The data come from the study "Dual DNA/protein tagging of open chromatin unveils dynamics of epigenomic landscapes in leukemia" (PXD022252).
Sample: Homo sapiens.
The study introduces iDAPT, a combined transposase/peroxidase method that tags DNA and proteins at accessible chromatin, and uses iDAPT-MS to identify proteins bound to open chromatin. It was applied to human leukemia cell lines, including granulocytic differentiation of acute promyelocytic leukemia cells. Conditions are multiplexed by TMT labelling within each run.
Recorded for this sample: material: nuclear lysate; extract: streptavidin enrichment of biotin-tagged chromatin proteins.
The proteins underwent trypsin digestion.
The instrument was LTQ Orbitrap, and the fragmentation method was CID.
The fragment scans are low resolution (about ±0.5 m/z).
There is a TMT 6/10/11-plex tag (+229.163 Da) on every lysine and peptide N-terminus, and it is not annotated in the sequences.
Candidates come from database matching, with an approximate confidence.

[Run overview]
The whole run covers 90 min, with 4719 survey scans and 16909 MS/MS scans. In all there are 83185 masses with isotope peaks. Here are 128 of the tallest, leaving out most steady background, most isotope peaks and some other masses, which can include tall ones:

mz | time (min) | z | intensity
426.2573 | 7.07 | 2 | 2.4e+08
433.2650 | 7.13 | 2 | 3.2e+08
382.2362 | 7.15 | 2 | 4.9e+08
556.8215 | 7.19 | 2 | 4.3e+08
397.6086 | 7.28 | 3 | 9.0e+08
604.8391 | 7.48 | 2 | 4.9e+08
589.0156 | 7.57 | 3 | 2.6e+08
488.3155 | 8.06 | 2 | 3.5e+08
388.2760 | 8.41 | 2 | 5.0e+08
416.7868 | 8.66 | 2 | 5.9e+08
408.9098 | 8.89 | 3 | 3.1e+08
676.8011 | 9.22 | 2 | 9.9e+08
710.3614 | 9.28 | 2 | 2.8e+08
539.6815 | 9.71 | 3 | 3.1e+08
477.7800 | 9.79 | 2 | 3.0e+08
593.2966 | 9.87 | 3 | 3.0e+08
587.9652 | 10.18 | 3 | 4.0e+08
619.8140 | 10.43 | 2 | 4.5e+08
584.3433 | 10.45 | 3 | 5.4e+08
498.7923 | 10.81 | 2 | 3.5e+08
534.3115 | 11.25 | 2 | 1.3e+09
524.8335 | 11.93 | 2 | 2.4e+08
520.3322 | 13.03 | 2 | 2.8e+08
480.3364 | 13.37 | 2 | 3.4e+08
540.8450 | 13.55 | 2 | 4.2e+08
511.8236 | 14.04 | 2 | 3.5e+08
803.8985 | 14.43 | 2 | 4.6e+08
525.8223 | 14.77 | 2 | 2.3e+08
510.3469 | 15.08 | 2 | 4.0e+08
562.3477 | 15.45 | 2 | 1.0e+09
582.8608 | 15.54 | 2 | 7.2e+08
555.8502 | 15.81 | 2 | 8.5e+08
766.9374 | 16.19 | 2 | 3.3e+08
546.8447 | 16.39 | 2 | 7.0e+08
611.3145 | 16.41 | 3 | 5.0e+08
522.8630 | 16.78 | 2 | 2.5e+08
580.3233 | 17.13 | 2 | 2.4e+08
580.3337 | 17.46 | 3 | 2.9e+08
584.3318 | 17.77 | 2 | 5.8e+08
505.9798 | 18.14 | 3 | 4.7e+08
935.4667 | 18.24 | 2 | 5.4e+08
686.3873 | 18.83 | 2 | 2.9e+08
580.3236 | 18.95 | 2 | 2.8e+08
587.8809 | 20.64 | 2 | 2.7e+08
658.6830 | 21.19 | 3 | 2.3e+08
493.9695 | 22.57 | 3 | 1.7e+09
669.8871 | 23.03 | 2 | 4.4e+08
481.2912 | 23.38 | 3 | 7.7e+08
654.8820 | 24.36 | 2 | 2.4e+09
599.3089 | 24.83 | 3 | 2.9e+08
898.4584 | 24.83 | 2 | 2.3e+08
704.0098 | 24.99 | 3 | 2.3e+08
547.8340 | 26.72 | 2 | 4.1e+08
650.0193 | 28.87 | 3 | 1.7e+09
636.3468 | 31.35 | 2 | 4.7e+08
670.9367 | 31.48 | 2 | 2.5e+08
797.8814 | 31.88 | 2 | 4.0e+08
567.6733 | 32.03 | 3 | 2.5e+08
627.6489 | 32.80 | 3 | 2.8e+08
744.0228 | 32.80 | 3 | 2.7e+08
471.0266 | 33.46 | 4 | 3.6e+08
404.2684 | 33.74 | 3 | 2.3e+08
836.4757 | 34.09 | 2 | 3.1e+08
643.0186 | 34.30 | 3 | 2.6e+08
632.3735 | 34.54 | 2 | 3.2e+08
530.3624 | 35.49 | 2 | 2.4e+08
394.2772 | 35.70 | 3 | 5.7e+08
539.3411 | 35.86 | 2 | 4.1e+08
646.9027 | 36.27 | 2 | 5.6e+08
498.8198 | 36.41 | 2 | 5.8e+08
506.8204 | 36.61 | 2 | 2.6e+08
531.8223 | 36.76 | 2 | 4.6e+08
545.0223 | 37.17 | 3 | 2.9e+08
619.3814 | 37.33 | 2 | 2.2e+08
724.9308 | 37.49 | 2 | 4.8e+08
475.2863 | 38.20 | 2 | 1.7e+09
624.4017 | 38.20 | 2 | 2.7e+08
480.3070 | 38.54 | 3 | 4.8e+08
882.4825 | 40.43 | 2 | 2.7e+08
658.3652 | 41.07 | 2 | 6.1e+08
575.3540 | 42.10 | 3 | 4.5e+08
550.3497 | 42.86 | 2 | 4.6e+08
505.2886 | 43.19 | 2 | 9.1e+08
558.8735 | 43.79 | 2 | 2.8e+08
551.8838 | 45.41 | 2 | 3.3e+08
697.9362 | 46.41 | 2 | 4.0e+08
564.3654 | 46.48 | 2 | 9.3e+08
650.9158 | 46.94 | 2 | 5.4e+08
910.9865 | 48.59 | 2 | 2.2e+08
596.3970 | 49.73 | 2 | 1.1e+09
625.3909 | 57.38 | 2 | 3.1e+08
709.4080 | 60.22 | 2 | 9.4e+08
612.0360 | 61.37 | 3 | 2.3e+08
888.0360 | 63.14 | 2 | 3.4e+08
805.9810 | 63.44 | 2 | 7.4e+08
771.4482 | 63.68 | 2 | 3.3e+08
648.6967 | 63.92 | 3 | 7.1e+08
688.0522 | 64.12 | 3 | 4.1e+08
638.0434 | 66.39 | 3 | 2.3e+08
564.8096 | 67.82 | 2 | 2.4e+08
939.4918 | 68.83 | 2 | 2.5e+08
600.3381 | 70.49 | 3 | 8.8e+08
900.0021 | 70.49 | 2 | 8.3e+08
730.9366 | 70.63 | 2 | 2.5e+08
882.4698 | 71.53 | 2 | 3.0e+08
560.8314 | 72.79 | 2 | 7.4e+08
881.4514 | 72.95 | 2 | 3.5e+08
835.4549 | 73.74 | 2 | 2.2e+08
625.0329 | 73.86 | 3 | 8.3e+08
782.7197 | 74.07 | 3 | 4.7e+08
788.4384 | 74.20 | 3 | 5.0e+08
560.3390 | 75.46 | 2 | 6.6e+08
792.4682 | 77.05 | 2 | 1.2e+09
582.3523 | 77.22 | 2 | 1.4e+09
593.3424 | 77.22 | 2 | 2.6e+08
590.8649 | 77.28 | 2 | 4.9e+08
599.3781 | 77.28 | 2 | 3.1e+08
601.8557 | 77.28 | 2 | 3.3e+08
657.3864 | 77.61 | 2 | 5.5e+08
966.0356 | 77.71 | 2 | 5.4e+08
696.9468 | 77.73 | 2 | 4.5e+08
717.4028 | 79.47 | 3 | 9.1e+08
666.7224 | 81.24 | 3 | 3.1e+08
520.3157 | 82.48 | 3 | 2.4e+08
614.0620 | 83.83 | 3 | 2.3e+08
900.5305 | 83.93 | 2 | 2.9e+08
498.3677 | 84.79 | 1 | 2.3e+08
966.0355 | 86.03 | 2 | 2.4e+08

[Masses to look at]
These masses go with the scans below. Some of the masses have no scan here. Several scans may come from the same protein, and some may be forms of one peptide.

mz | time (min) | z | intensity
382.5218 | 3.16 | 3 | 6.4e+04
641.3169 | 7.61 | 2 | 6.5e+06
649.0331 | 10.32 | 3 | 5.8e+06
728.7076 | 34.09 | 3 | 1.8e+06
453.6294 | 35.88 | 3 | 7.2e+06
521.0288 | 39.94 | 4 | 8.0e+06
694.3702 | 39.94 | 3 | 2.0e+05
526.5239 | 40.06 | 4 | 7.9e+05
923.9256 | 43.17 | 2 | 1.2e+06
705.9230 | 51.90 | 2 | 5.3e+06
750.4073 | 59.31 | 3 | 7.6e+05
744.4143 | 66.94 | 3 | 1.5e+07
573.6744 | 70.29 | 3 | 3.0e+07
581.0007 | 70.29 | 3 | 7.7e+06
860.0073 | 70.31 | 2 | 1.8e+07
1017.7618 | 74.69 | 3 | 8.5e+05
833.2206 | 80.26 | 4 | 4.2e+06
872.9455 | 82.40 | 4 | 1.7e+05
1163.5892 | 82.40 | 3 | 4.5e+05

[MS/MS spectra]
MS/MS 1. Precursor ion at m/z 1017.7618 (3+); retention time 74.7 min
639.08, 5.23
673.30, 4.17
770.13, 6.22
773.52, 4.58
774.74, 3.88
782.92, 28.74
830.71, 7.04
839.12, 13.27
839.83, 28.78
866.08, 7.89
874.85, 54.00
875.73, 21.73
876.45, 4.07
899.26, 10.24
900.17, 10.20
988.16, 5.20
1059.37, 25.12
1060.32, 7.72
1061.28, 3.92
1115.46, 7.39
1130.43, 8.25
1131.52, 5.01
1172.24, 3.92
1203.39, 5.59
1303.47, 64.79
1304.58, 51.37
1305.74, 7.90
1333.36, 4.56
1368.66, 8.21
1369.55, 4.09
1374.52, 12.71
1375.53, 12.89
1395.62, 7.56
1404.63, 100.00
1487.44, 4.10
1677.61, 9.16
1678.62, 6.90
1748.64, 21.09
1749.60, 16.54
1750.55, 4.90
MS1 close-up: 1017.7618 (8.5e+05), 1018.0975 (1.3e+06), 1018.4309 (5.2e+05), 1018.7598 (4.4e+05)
Explained peaks:
  1303.47 y12
  1374.52 y13
  770.13 b4
  899.26 b5
  1115.46 b7
  782.92 b12++
  1677.61 b13
  839.83 b13++
  1748.64 b14
  874.85 b14++
  1368.66 b23++
  1059.37 y10-H2O
  1304.58 y12 iso1
  1375.53 y13 iso1
  1678.62 b13 iso1
  1749.60 b14 iso1
Putative peptide: DMYMESEGGDGYLAPEN[-17.0265]GYLMEAAPE (prob. 35%)
Source protein: U1 small nuclear ribonucleoprotein 70 kDa (SNRNP70, P08621), if the peptide is right

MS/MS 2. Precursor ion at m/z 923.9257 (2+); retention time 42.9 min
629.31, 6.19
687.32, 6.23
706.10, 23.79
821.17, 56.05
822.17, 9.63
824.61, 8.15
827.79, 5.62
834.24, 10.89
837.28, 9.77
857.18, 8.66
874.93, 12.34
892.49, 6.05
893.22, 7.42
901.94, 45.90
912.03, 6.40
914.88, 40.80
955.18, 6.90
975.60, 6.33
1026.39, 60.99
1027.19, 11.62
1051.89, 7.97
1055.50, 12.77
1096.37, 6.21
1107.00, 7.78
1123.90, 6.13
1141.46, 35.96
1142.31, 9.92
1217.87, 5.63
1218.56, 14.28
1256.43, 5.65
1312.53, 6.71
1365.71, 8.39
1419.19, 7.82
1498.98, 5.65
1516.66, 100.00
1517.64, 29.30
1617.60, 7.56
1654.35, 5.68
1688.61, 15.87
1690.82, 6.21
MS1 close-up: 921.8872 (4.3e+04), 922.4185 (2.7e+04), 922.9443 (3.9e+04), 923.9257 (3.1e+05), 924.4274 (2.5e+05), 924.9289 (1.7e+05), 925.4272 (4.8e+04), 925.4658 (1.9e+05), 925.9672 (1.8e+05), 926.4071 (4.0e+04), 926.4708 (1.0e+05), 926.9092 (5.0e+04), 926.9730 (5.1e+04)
Explained peaks:
  629.31 y5
  1026.39 y8
  1141.46 y9
  1256.43 y10
  1516.66 y12
  706.10 b4
  821.17 b5
  892.49 b6
  1055.50 b7
  1218.56 b8
  1365.71 b9
  914.88 precursor-H2O++
  822.17 b5 iso1
  1142.31 y9 iso1
  1517.64 y12 iso1
Putative peptide: TPYDDAYYFYGSR (prob. 99%)
Source protein: Centrosome and spindle pole-associated protein 1 (CSPP1, Q1MSJ5)

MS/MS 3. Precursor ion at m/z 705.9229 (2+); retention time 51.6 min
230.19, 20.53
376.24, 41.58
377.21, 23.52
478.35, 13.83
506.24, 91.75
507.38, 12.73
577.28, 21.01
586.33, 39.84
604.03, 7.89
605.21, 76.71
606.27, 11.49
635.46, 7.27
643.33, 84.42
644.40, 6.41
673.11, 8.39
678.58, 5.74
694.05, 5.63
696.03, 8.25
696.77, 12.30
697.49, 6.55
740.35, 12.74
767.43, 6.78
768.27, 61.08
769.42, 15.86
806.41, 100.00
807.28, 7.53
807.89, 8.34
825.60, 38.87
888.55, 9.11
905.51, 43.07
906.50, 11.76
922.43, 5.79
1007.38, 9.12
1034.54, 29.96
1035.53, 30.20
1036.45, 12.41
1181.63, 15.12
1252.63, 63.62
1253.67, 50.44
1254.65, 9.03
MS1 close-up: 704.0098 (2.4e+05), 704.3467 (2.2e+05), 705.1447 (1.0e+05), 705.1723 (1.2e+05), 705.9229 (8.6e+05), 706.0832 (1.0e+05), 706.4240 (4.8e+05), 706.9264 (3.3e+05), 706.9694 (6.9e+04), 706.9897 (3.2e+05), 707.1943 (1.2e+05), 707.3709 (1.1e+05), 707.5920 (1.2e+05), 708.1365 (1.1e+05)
Explained peaks:
  376.24 y1
  586.33 y3
  643.33 y4
  806.41 y5
  905.51 y6
  1034.54 y7
  377.21 b1
  506.24 b2
  605.21 b3
  768.27 b4
  922.43 b6
  1035.53 b7
  888.55 y6-NH3
  478.35 a2
  577.28 a3
  740.35 a4
  696.77 precursor-H2O++
  507.38 b2 iso1
  606.27 b3 iso1
  644.40 y4 iso1
  769.42 b4 iso1
  906.50 y6 iso1
  1036.45 b7 iso1
Putative peptide: FEVYGPIK (prob. 99%)
Source protein: U1 small nuclear ribonucleoprotein 70 kDa (SNRNP70, P08621)

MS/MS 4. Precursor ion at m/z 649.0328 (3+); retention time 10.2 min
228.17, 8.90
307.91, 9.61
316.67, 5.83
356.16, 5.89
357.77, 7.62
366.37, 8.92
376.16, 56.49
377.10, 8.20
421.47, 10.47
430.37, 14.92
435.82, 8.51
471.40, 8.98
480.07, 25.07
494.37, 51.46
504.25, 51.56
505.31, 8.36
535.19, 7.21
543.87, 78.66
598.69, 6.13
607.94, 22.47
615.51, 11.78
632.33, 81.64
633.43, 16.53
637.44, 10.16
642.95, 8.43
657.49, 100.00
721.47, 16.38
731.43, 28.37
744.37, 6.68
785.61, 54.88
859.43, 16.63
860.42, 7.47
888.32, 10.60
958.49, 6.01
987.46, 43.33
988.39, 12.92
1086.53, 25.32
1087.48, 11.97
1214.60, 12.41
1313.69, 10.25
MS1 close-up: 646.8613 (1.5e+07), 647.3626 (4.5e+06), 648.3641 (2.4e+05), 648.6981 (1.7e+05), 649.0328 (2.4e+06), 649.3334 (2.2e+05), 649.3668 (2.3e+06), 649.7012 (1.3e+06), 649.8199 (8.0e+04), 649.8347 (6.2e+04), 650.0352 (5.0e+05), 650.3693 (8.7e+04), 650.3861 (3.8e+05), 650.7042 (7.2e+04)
Explained peaks:
  376.16 y1
  504.25 y2
  632.33 y3
  316.67 y3++
  731.43 y4
  366.37 y4++
  859.43 y5
  430.37 y5++
  958.49 y6
  480.07 y6++
  744.37 b5
  888.32 b7
  987.46 b8
  494.37 b8++
  1086.53 b9
  543.87 b9++
  1214.60 b10
  607.94 b10++
  1313.69 b11
  657.49 b11++
  721.47 b12++
  785.61 b13++
  435.82 b7-H2O++
  598.69 b10-H2O++
  642.95 precursor-H2O+++
  377.10 y1 iso1
  505.31 y2 iso1
  633.43 y3 iso1
  860.42 y5 iso1
  988.39 b8 iso1
  1087.48 b9 iso1
Putative peptide: QGQSNSGVVQVQQK (prob. 99%)
Source protein: Nucleosome-remodeling factor subunit BPTF (BPTF, Q12830)

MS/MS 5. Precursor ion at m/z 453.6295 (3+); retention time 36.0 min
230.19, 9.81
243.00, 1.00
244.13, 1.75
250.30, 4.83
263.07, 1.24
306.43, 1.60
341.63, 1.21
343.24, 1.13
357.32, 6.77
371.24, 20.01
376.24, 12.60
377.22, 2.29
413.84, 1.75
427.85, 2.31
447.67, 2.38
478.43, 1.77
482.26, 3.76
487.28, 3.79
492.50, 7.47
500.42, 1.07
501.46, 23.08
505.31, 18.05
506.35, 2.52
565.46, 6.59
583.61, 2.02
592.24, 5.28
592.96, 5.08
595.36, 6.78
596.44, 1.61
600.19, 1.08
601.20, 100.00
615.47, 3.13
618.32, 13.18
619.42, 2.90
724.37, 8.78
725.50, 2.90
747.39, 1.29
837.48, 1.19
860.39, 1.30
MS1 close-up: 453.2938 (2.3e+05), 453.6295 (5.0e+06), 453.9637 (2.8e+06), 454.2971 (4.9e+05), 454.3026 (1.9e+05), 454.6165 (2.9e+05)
Explained peaks:
  376.24 y1
  505.31 y2
  618.32 y3
  747.39 y4
  250.30 b2++
  371.24 b4++
  427.85 b5++
  492.50 b6++
  487.28 y2-H2O
  601.20 y3-NH3
  482.26 b2-NH3
  595.36 b3-NH3
  724.37 b4-NH3
  447.67 precursor-H2O+++
  377.22 y1 iso1
  506.35 y2 iso1
  596.44 b3-NH3 iso1
  619.42 y3 iso1
  725.50 b4-NH3 iso1
Putative peptide: LRLELEK (prob. 60%); LRIEIEK (prob. 40%)
Leucine and isoleucine cannot be told apart here.
Source protein: Nucleoprotein TPR (TPR, P12270) (or a close relative)

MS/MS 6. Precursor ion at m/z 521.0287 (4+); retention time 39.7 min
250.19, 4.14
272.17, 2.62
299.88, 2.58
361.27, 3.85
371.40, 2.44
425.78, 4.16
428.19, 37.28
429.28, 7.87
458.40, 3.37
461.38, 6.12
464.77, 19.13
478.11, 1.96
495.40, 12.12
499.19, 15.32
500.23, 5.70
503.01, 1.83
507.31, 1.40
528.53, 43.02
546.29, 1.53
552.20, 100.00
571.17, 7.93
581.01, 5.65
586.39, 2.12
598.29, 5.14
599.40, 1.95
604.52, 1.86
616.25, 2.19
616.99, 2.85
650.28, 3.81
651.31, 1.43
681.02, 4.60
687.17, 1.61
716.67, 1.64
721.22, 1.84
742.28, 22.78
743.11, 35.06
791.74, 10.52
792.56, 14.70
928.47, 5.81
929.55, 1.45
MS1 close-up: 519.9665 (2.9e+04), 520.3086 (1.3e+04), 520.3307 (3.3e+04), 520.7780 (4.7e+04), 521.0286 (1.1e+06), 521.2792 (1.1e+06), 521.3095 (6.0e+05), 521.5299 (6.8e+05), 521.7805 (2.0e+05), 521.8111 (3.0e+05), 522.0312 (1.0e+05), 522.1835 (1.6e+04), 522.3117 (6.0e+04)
Explained peaks:
  272.17 y2
  428.19 y4
  499.19 y5
  250.19 y5++
  598.29 y6
  581.01 y11++
  616.25 y12++
  681.02 y13++
  650.28 b4
  586.39 b9++
  742.28 b12++
  791.74 b13++
  429.28 y4 iso1
  500.23 y5 iso1
  599.40 y6 iso1
  651.31 b4 iso1
Putative peptide: TDGFAEAIHSPQVAGVPR (prob. 99%)
Source protein: Nucleoprotein TPR (TPR, P12270)

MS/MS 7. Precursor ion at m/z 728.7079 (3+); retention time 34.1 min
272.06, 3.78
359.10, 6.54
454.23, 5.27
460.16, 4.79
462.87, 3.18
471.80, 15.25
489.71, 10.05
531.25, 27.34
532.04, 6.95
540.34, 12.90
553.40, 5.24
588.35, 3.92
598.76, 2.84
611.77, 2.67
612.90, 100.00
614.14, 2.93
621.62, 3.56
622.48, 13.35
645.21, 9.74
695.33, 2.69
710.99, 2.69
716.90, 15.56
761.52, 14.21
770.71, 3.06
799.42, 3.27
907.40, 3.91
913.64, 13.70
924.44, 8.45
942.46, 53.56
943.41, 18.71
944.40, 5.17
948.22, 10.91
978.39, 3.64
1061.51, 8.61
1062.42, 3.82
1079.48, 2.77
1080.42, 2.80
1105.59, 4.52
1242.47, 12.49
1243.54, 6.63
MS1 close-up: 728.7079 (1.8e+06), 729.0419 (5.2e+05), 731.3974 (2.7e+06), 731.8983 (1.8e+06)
Explained peaks:
  272.06 y2
  359.10 y3
  460.16 y4
  588.35 y5
  645.21 y6
  942.46 y9
  471.80 y9++
  1105.59 y10
  553.40 y10++
  907.40 b7
  978.39 b8
  489.71 b8++
  1079.48 b9
  540.34 b9++
  1242.47 b10
  913.64 b16++
  924.44 y9-H2O
  462.87 y9-H2O++
  1061.51 b9-H2O
  531.25 b9-H2O++
  612.90 b10-H2O++
  761.52 b13-H2O++
  695.33 a5
  943.41 y9 iso1
  1062.42 b9-H2O iso1
  1243.54 b10 iso1
Putative peptide: GSEGYLAATYPTVGQTSPR (prob. 99%)
Source protein: Neurofibromin (NF1, P21359)

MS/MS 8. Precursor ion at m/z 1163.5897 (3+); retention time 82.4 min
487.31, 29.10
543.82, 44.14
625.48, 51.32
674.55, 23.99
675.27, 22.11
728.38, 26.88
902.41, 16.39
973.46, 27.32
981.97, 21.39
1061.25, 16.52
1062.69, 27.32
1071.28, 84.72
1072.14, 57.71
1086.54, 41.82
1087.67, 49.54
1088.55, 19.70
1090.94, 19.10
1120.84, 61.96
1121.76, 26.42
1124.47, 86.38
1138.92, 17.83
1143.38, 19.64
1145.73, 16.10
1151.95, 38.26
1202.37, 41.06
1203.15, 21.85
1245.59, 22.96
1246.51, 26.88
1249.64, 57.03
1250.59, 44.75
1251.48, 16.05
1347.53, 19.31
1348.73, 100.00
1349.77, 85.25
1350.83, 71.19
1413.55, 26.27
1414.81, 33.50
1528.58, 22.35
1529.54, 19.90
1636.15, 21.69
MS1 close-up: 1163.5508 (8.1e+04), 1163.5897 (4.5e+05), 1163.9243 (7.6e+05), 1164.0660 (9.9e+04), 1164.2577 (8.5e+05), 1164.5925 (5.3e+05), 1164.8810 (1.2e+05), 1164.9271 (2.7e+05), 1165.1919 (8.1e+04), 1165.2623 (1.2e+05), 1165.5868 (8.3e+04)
Explained peaks:
  728.38 y7
  1245.59 y12
  1413.55 y14
  1528.58 y15
  1071.28 y21++
  1120.84 y22++
  1202.37 y23++
  487.31 b3
  675.27 b5
  902.41 b7
  973.46 b8
  1086.54 b9
  543.82 b9++
  1249.64 b10
  625.48 b10++
  1348.73 b11
  1250.59 b10 iso1
  1349.77 b11 iso1
  1529.54 y15 iso1
Putative peptide: GSITSVQAIYVPADDLTDPAPATTFAHLDATT (prob. 90%)
Source protein: ATP synthase F(1) complex subunit beta, mitochondrial (ATP5F1B, P06576)

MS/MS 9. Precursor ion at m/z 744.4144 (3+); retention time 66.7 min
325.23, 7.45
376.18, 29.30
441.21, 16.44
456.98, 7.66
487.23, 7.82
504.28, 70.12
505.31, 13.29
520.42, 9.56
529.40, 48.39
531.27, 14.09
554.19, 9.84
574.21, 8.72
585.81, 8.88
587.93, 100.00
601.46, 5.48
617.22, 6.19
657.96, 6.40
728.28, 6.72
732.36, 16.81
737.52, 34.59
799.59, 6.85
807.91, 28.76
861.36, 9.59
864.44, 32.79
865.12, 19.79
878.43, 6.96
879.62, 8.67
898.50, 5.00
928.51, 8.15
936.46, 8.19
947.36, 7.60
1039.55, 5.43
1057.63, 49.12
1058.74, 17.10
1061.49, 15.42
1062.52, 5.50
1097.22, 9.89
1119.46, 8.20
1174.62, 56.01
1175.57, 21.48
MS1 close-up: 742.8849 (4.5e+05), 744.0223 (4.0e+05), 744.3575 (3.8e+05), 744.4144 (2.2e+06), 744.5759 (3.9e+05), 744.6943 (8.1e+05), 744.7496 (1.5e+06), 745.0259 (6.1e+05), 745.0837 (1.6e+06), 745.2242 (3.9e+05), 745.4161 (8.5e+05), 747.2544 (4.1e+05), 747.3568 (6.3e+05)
Explained peaks:
  376.18 y1
  504.28 y2
  617.22 y3
  732.36 y4
  861.36 y5
  1057.63 y7
  529.40 y7++
  585.81 y8++
  574.21 b3
  947.36 b6
  1061.49 b7
  531.27 b7++
  1174.62 b8
  587.93 b8++
  807.91 b12++
  864.44 b13++
  928.51 b14++
  487.23 y2-NH3
  1039.55 y7-H2O
  520.42 y7-H2O++
  505.31 y2 iso1
  1058.74 y7 iso1
  1062.52 b7 iso1
  1175.57 b8 iso1
Putative peptide: NTEYPLNLPVEDIQK (prob. 99%)
Source protein: MORC family CW-type zinc finger protein 3 (MORC3, Q14149)

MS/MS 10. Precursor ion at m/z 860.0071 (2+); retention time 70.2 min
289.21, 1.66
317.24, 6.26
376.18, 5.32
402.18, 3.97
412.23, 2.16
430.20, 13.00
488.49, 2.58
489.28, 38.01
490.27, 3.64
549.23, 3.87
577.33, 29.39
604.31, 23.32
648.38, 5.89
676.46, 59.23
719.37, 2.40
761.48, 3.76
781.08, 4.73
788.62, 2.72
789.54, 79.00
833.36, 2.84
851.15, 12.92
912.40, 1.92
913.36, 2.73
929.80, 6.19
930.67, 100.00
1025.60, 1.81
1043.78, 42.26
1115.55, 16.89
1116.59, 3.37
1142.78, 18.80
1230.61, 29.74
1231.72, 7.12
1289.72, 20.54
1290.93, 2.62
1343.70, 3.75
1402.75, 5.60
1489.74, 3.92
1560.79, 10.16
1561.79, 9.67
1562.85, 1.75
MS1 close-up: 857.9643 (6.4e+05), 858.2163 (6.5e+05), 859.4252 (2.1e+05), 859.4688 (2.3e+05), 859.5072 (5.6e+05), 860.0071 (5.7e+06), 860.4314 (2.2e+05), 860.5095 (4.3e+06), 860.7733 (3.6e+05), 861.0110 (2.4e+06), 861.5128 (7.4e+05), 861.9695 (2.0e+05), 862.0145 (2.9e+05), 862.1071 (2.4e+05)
Explained peaks:
  376.18 y1
  489.28 y2
  604.31 y3
  719.37 y4
  833.36 y5
  930.67 y6
  1043.78 y7
  1142.78 y8
  1289.72 y9
  1402.75 y10
  317.24 b1
  430.20 b2
  577.33 b3
  676.46 b4
  789.54 b5
  1115.55 b8
  1230.61 b9
  1343.70 b10
  912.40 y6-H2O
  913.36 y6-NH3
  1025.60 y7-H2O
  412.23 b2-H2O
  289.21 a1
  402.18 a2
  549.23 a3
  648.38 a4
  761.48 a5
  851.15 precursor-H2O++
  490.27 y2 iso1
  1116.59 b8 iso1
  1231.72 b9 iso1
Putative peptide: SIFVLPNDDLK (prob. 99%)
Source protein: Nucleosome-remodeling factor subunit BPTF (BPTF, Q12830)

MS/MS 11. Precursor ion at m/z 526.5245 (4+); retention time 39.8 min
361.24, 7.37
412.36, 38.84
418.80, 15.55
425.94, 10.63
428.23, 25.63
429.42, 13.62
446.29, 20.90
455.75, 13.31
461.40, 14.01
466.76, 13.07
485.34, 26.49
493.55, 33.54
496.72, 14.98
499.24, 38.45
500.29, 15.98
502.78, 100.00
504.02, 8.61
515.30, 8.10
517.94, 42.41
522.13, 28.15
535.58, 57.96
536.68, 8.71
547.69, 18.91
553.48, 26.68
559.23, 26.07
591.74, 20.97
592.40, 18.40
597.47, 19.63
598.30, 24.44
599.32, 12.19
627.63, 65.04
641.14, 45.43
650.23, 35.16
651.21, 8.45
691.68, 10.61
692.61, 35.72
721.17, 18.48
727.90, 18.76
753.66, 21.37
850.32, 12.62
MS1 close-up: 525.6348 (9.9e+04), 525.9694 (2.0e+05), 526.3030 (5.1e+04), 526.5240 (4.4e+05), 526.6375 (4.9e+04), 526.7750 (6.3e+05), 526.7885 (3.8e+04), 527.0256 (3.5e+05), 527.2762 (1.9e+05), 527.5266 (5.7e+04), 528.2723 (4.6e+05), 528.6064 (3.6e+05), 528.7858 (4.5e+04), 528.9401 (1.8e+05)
Explained peaks: none
Putative peptide: no reliable match

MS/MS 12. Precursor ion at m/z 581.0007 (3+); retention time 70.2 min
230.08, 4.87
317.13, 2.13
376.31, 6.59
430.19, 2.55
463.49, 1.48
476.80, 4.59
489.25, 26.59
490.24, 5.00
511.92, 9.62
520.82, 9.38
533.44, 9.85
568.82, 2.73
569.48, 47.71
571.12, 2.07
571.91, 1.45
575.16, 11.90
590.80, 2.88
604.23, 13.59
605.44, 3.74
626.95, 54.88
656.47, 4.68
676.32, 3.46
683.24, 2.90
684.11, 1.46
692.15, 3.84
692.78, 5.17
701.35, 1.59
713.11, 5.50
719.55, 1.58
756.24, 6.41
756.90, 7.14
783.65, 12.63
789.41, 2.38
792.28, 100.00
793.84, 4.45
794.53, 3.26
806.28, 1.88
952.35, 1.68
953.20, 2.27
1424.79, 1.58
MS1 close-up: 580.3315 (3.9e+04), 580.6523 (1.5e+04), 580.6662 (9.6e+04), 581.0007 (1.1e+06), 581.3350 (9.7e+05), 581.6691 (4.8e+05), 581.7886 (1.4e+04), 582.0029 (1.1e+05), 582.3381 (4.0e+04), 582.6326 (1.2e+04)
Against scan 10, the neutral mass is about 21.98 Da heavier. The peaks in common include scan 10's b1, b2, b4, b5, y1, y2 and y3. Shifted by that mass: that scan's y6 to 952.35, y10 to 1424.79.
Explained peaks:
  376.31 y1
  489.25 y2
  604.23 y3
  952.35 y6
  476.80 y6++
  533.44 y7++
  656.47 y9++
  1424.79 y10
  713.11 y10++
  317.13 b1
  430.19 b2
  676.32 b4
  789.41 b5
  569.48 b8++
  626.95 b9++
  683.24 b10++
  575.16 precursor-H2O+++
  490.24 y2 iso1
Putative peptide: SIFVLPNDDLK with a sodium ion in place of a proton (+21.982 Da); the site is not settled (prob. 90%)
Source protein: Nucleosome-remodeling factor subunit BPTF (BPTF, Q12830)

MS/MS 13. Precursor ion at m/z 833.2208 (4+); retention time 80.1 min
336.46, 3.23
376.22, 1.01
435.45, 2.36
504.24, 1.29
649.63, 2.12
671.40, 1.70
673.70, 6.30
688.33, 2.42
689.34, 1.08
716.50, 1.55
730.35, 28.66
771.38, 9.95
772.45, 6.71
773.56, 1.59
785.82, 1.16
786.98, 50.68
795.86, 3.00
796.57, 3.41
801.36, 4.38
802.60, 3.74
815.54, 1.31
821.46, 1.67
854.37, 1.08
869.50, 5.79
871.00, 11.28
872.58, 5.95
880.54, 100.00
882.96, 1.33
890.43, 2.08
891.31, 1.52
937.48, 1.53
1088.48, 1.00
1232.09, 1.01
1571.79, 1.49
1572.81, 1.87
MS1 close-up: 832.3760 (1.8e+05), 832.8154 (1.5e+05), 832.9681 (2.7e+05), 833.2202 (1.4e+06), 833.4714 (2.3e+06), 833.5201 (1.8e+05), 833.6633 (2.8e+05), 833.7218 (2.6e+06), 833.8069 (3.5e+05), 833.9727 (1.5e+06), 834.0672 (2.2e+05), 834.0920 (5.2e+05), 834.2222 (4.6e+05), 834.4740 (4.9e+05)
Explained peaks:
  336.46 y4++
  869.50 y6
  435.45 y6++
  649.63 y10++
  795.86 y13++
  771.38 b5
  730.35 b12++
Putative peptide: LAEEVPPPPEGLIPAPPVPETTPTPPTK (prob. 90%)
Source protein: Protein CASC3 (CASC3, O15234)

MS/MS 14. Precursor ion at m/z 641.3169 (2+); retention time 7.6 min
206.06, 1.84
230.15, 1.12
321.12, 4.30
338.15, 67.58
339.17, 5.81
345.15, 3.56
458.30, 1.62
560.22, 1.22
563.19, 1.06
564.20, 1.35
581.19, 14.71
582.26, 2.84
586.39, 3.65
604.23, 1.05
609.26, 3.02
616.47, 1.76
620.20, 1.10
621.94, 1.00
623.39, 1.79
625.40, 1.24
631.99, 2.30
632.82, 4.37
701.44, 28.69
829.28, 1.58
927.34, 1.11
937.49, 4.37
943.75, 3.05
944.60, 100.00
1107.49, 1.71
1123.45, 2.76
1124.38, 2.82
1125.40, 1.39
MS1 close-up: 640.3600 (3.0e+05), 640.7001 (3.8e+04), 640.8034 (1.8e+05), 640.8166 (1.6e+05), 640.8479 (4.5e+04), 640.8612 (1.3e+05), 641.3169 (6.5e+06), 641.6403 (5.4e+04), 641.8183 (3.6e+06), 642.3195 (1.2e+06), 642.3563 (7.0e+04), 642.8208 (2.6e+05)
Explained peaks:
  338.15 y2
  581.19 y4
  937.49 y7
  345.15 b1
  586.39 b3
  701.44 b4
  944.60 b6
  1107.49 b7
  321.12 y2-NH3
  582.26 y4 iso1
Putative peptide: DLQDQDYR (prob. 99%)
Source protein: RNA-binding protein 6 (RBM6, P78332)

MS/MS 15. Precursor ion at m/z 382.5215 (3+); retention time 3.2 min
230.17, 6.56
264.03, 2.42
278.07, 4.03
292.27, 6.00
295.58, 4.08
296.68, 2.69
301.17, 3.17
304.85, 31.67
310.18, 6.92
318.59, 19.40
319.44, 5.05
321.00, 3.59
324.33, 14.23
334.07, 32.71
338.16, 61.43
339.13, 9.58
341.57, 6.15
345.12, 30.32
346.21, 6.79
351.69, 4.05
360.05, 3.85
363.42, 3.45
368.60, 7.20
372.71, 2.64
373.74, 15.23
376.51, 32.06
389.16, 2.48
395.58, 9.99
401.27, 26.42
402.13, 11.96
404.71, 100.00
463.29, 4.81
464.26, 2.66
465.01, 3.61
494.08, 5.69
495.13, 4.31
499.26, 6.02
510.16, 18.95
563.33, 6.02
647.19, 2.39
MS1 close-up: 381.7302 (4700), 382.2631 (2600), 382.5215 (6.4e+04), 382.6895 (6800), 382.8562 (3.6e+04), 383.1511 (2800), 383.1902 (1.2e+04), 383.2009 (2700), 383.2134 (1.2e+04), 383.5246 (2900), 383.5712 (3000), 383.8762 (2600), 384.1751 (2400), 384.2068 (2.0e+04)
Explained peaks:
  338.16 y2
  510.16 y4
  647.19 y5
  324.33 y5++
  372.71 y6++
  401.27 y7++
  345.12 b1
  499.26 b3
  318.59 b4++
  404.71 b6++
  395.58 b6-H2O++
  376.51 precursor-H2O+++
Putative peptide: DGPHGDYR (prob. 75%)
Source protein: RNA-binding protein 6 (RBM6, P78332), if the peptide is right

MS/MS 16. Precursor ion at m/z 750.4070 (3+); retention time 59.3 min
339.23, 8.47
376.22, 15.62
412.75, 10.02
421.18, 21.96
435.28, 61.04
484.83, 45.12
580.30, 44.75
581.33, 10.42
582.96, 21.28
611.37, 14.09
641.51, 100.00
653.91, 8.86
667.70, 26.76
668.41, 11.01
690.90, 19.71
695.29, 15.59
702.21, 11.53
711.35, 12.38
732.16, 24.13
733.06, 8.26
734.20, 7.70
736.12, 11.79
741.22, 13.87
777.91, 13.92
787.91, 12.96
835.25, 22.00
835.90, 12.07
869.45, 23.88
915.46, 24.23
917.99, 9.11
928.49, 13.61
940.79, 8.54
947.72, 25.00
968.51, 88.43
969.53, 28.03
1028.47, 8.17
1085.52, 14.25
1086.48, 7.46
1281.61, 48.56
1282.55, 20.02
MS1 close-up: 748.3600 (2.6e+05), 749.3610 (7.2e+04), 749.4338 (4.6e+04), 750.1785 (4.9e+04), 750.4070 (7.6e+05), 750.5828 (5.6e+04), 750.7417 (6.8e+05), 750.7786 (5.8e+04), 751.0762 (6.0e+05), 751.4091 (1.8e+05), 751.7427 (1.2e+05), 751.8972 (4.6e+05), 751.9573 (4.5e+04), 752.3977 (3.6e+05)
Explained peaks:
  376.22 y1
  580.30 y3
  695.29 y4
  915.46 y6
  1028.47 y7
  1085.52 y8
  1281.61 y10
  641.51 y10++
  690.90 y11++
  787.91 y13++
  869.45 b6
  435.28 b6++
  968.51 b7
  484.83 b7++
  582.96 b9++
  611.37 b10++
  667.70 b11++
  777.91 b13++
  835.25 b14++
  928.49 b16-H2O++
  581.33 y3 iso1
  969.53 b7 iso1
  1086.48 y8 iso1
  1282.55 y10 iso1
Putative peptide: VTMNGHVPVGLYGN[+0.9840]GFK (prob. 98%)
Source protein: MORC family CW-type zinc finger protein 3 (MORC3, Q14149)

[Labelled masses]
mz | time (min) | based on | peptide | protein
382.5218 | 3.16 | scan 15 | DGPHGDYR (uncertain) | RBM6, if the peptide is right
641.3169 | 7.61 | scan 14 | DLQDQDYR | RBM6
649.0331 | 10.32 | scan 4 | QGQSNSGVVQVQQK | BPTF
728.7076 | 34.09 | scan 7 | GSEGYLAATYPTVGQTSPR | NF1
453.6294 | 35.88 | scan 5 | LRLELEK (I or L uncertain) | TPR (or a close relative)
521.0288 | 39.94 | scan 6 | TDGFAEAIHSPQVAGVPR | TPR
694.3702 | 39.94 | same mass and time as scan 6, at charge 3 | TDGFAEAIHSPQVAGVPR | TPR
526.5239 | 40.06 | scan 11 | unknown | -
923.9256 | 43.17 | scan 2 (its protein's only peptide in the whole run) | TPYDDAYYFYGSR | CSPP1 (rests on one peptide)
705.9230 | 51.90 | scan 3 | FEVYGPIK | SNRNP70
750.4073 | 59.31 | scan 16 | VTMNGHVPVGLYGN[+0.9840]GFK | MORC3
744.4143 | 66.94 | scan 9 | NTEYPLNLPVEDIQK | MORC3
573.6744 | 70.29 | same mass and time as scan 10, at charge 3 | SIFVLPNDDLK | BPTF
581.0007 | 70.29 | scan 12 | SIFVLPNDDLK with a sodium ion in place of a proton (+21.982 Da); the site is not settled | BPTF
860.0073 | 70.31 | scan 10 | SIFVLPNDDLK | BPTF
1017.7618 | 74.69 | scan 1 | DMYMESEGGDGYLAPEN[-17.0265]GYLMEAAPE (only a guess) | SNRNP70, if the peptide is right
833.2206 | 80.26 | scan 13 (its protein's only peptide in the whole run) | LAEEVPPPPEGLIPAPPVPETTPTPPTK | CASC3 (rests on one peptide)
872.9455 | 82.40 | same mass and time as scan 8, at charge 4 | GSITSVQAIYVPADDLTDPAPATTFAHLDATT | ATP5F1B
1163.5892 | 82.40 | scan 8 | GSITSVQAIYVPADDLTDPAPATTFAHLDATT | ATP5F1B

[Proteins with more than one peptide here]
- Scans 4, 10 and 12: 2 peptides of Nucleosome-remodeling factor subunit BPTF (BPTF, Q12830). These scans cover residues 1845-1855 and 2120-2133 of its 3046 residues.
- Scans 5 and 6: 2 peptides of Nucleoprotein TPR (TPR, P12270). These scans cover residues 78-84 and 2146-2163 of its 2363 residues. 1 of the peptides could also come from a close relative.
- Scans 9 and 16: 2 peptides of MORC family CW-type zinc finger protein 3 (MORC3, Q14149). These scans cover residues 89-105 and 390-404 of its 939 residues.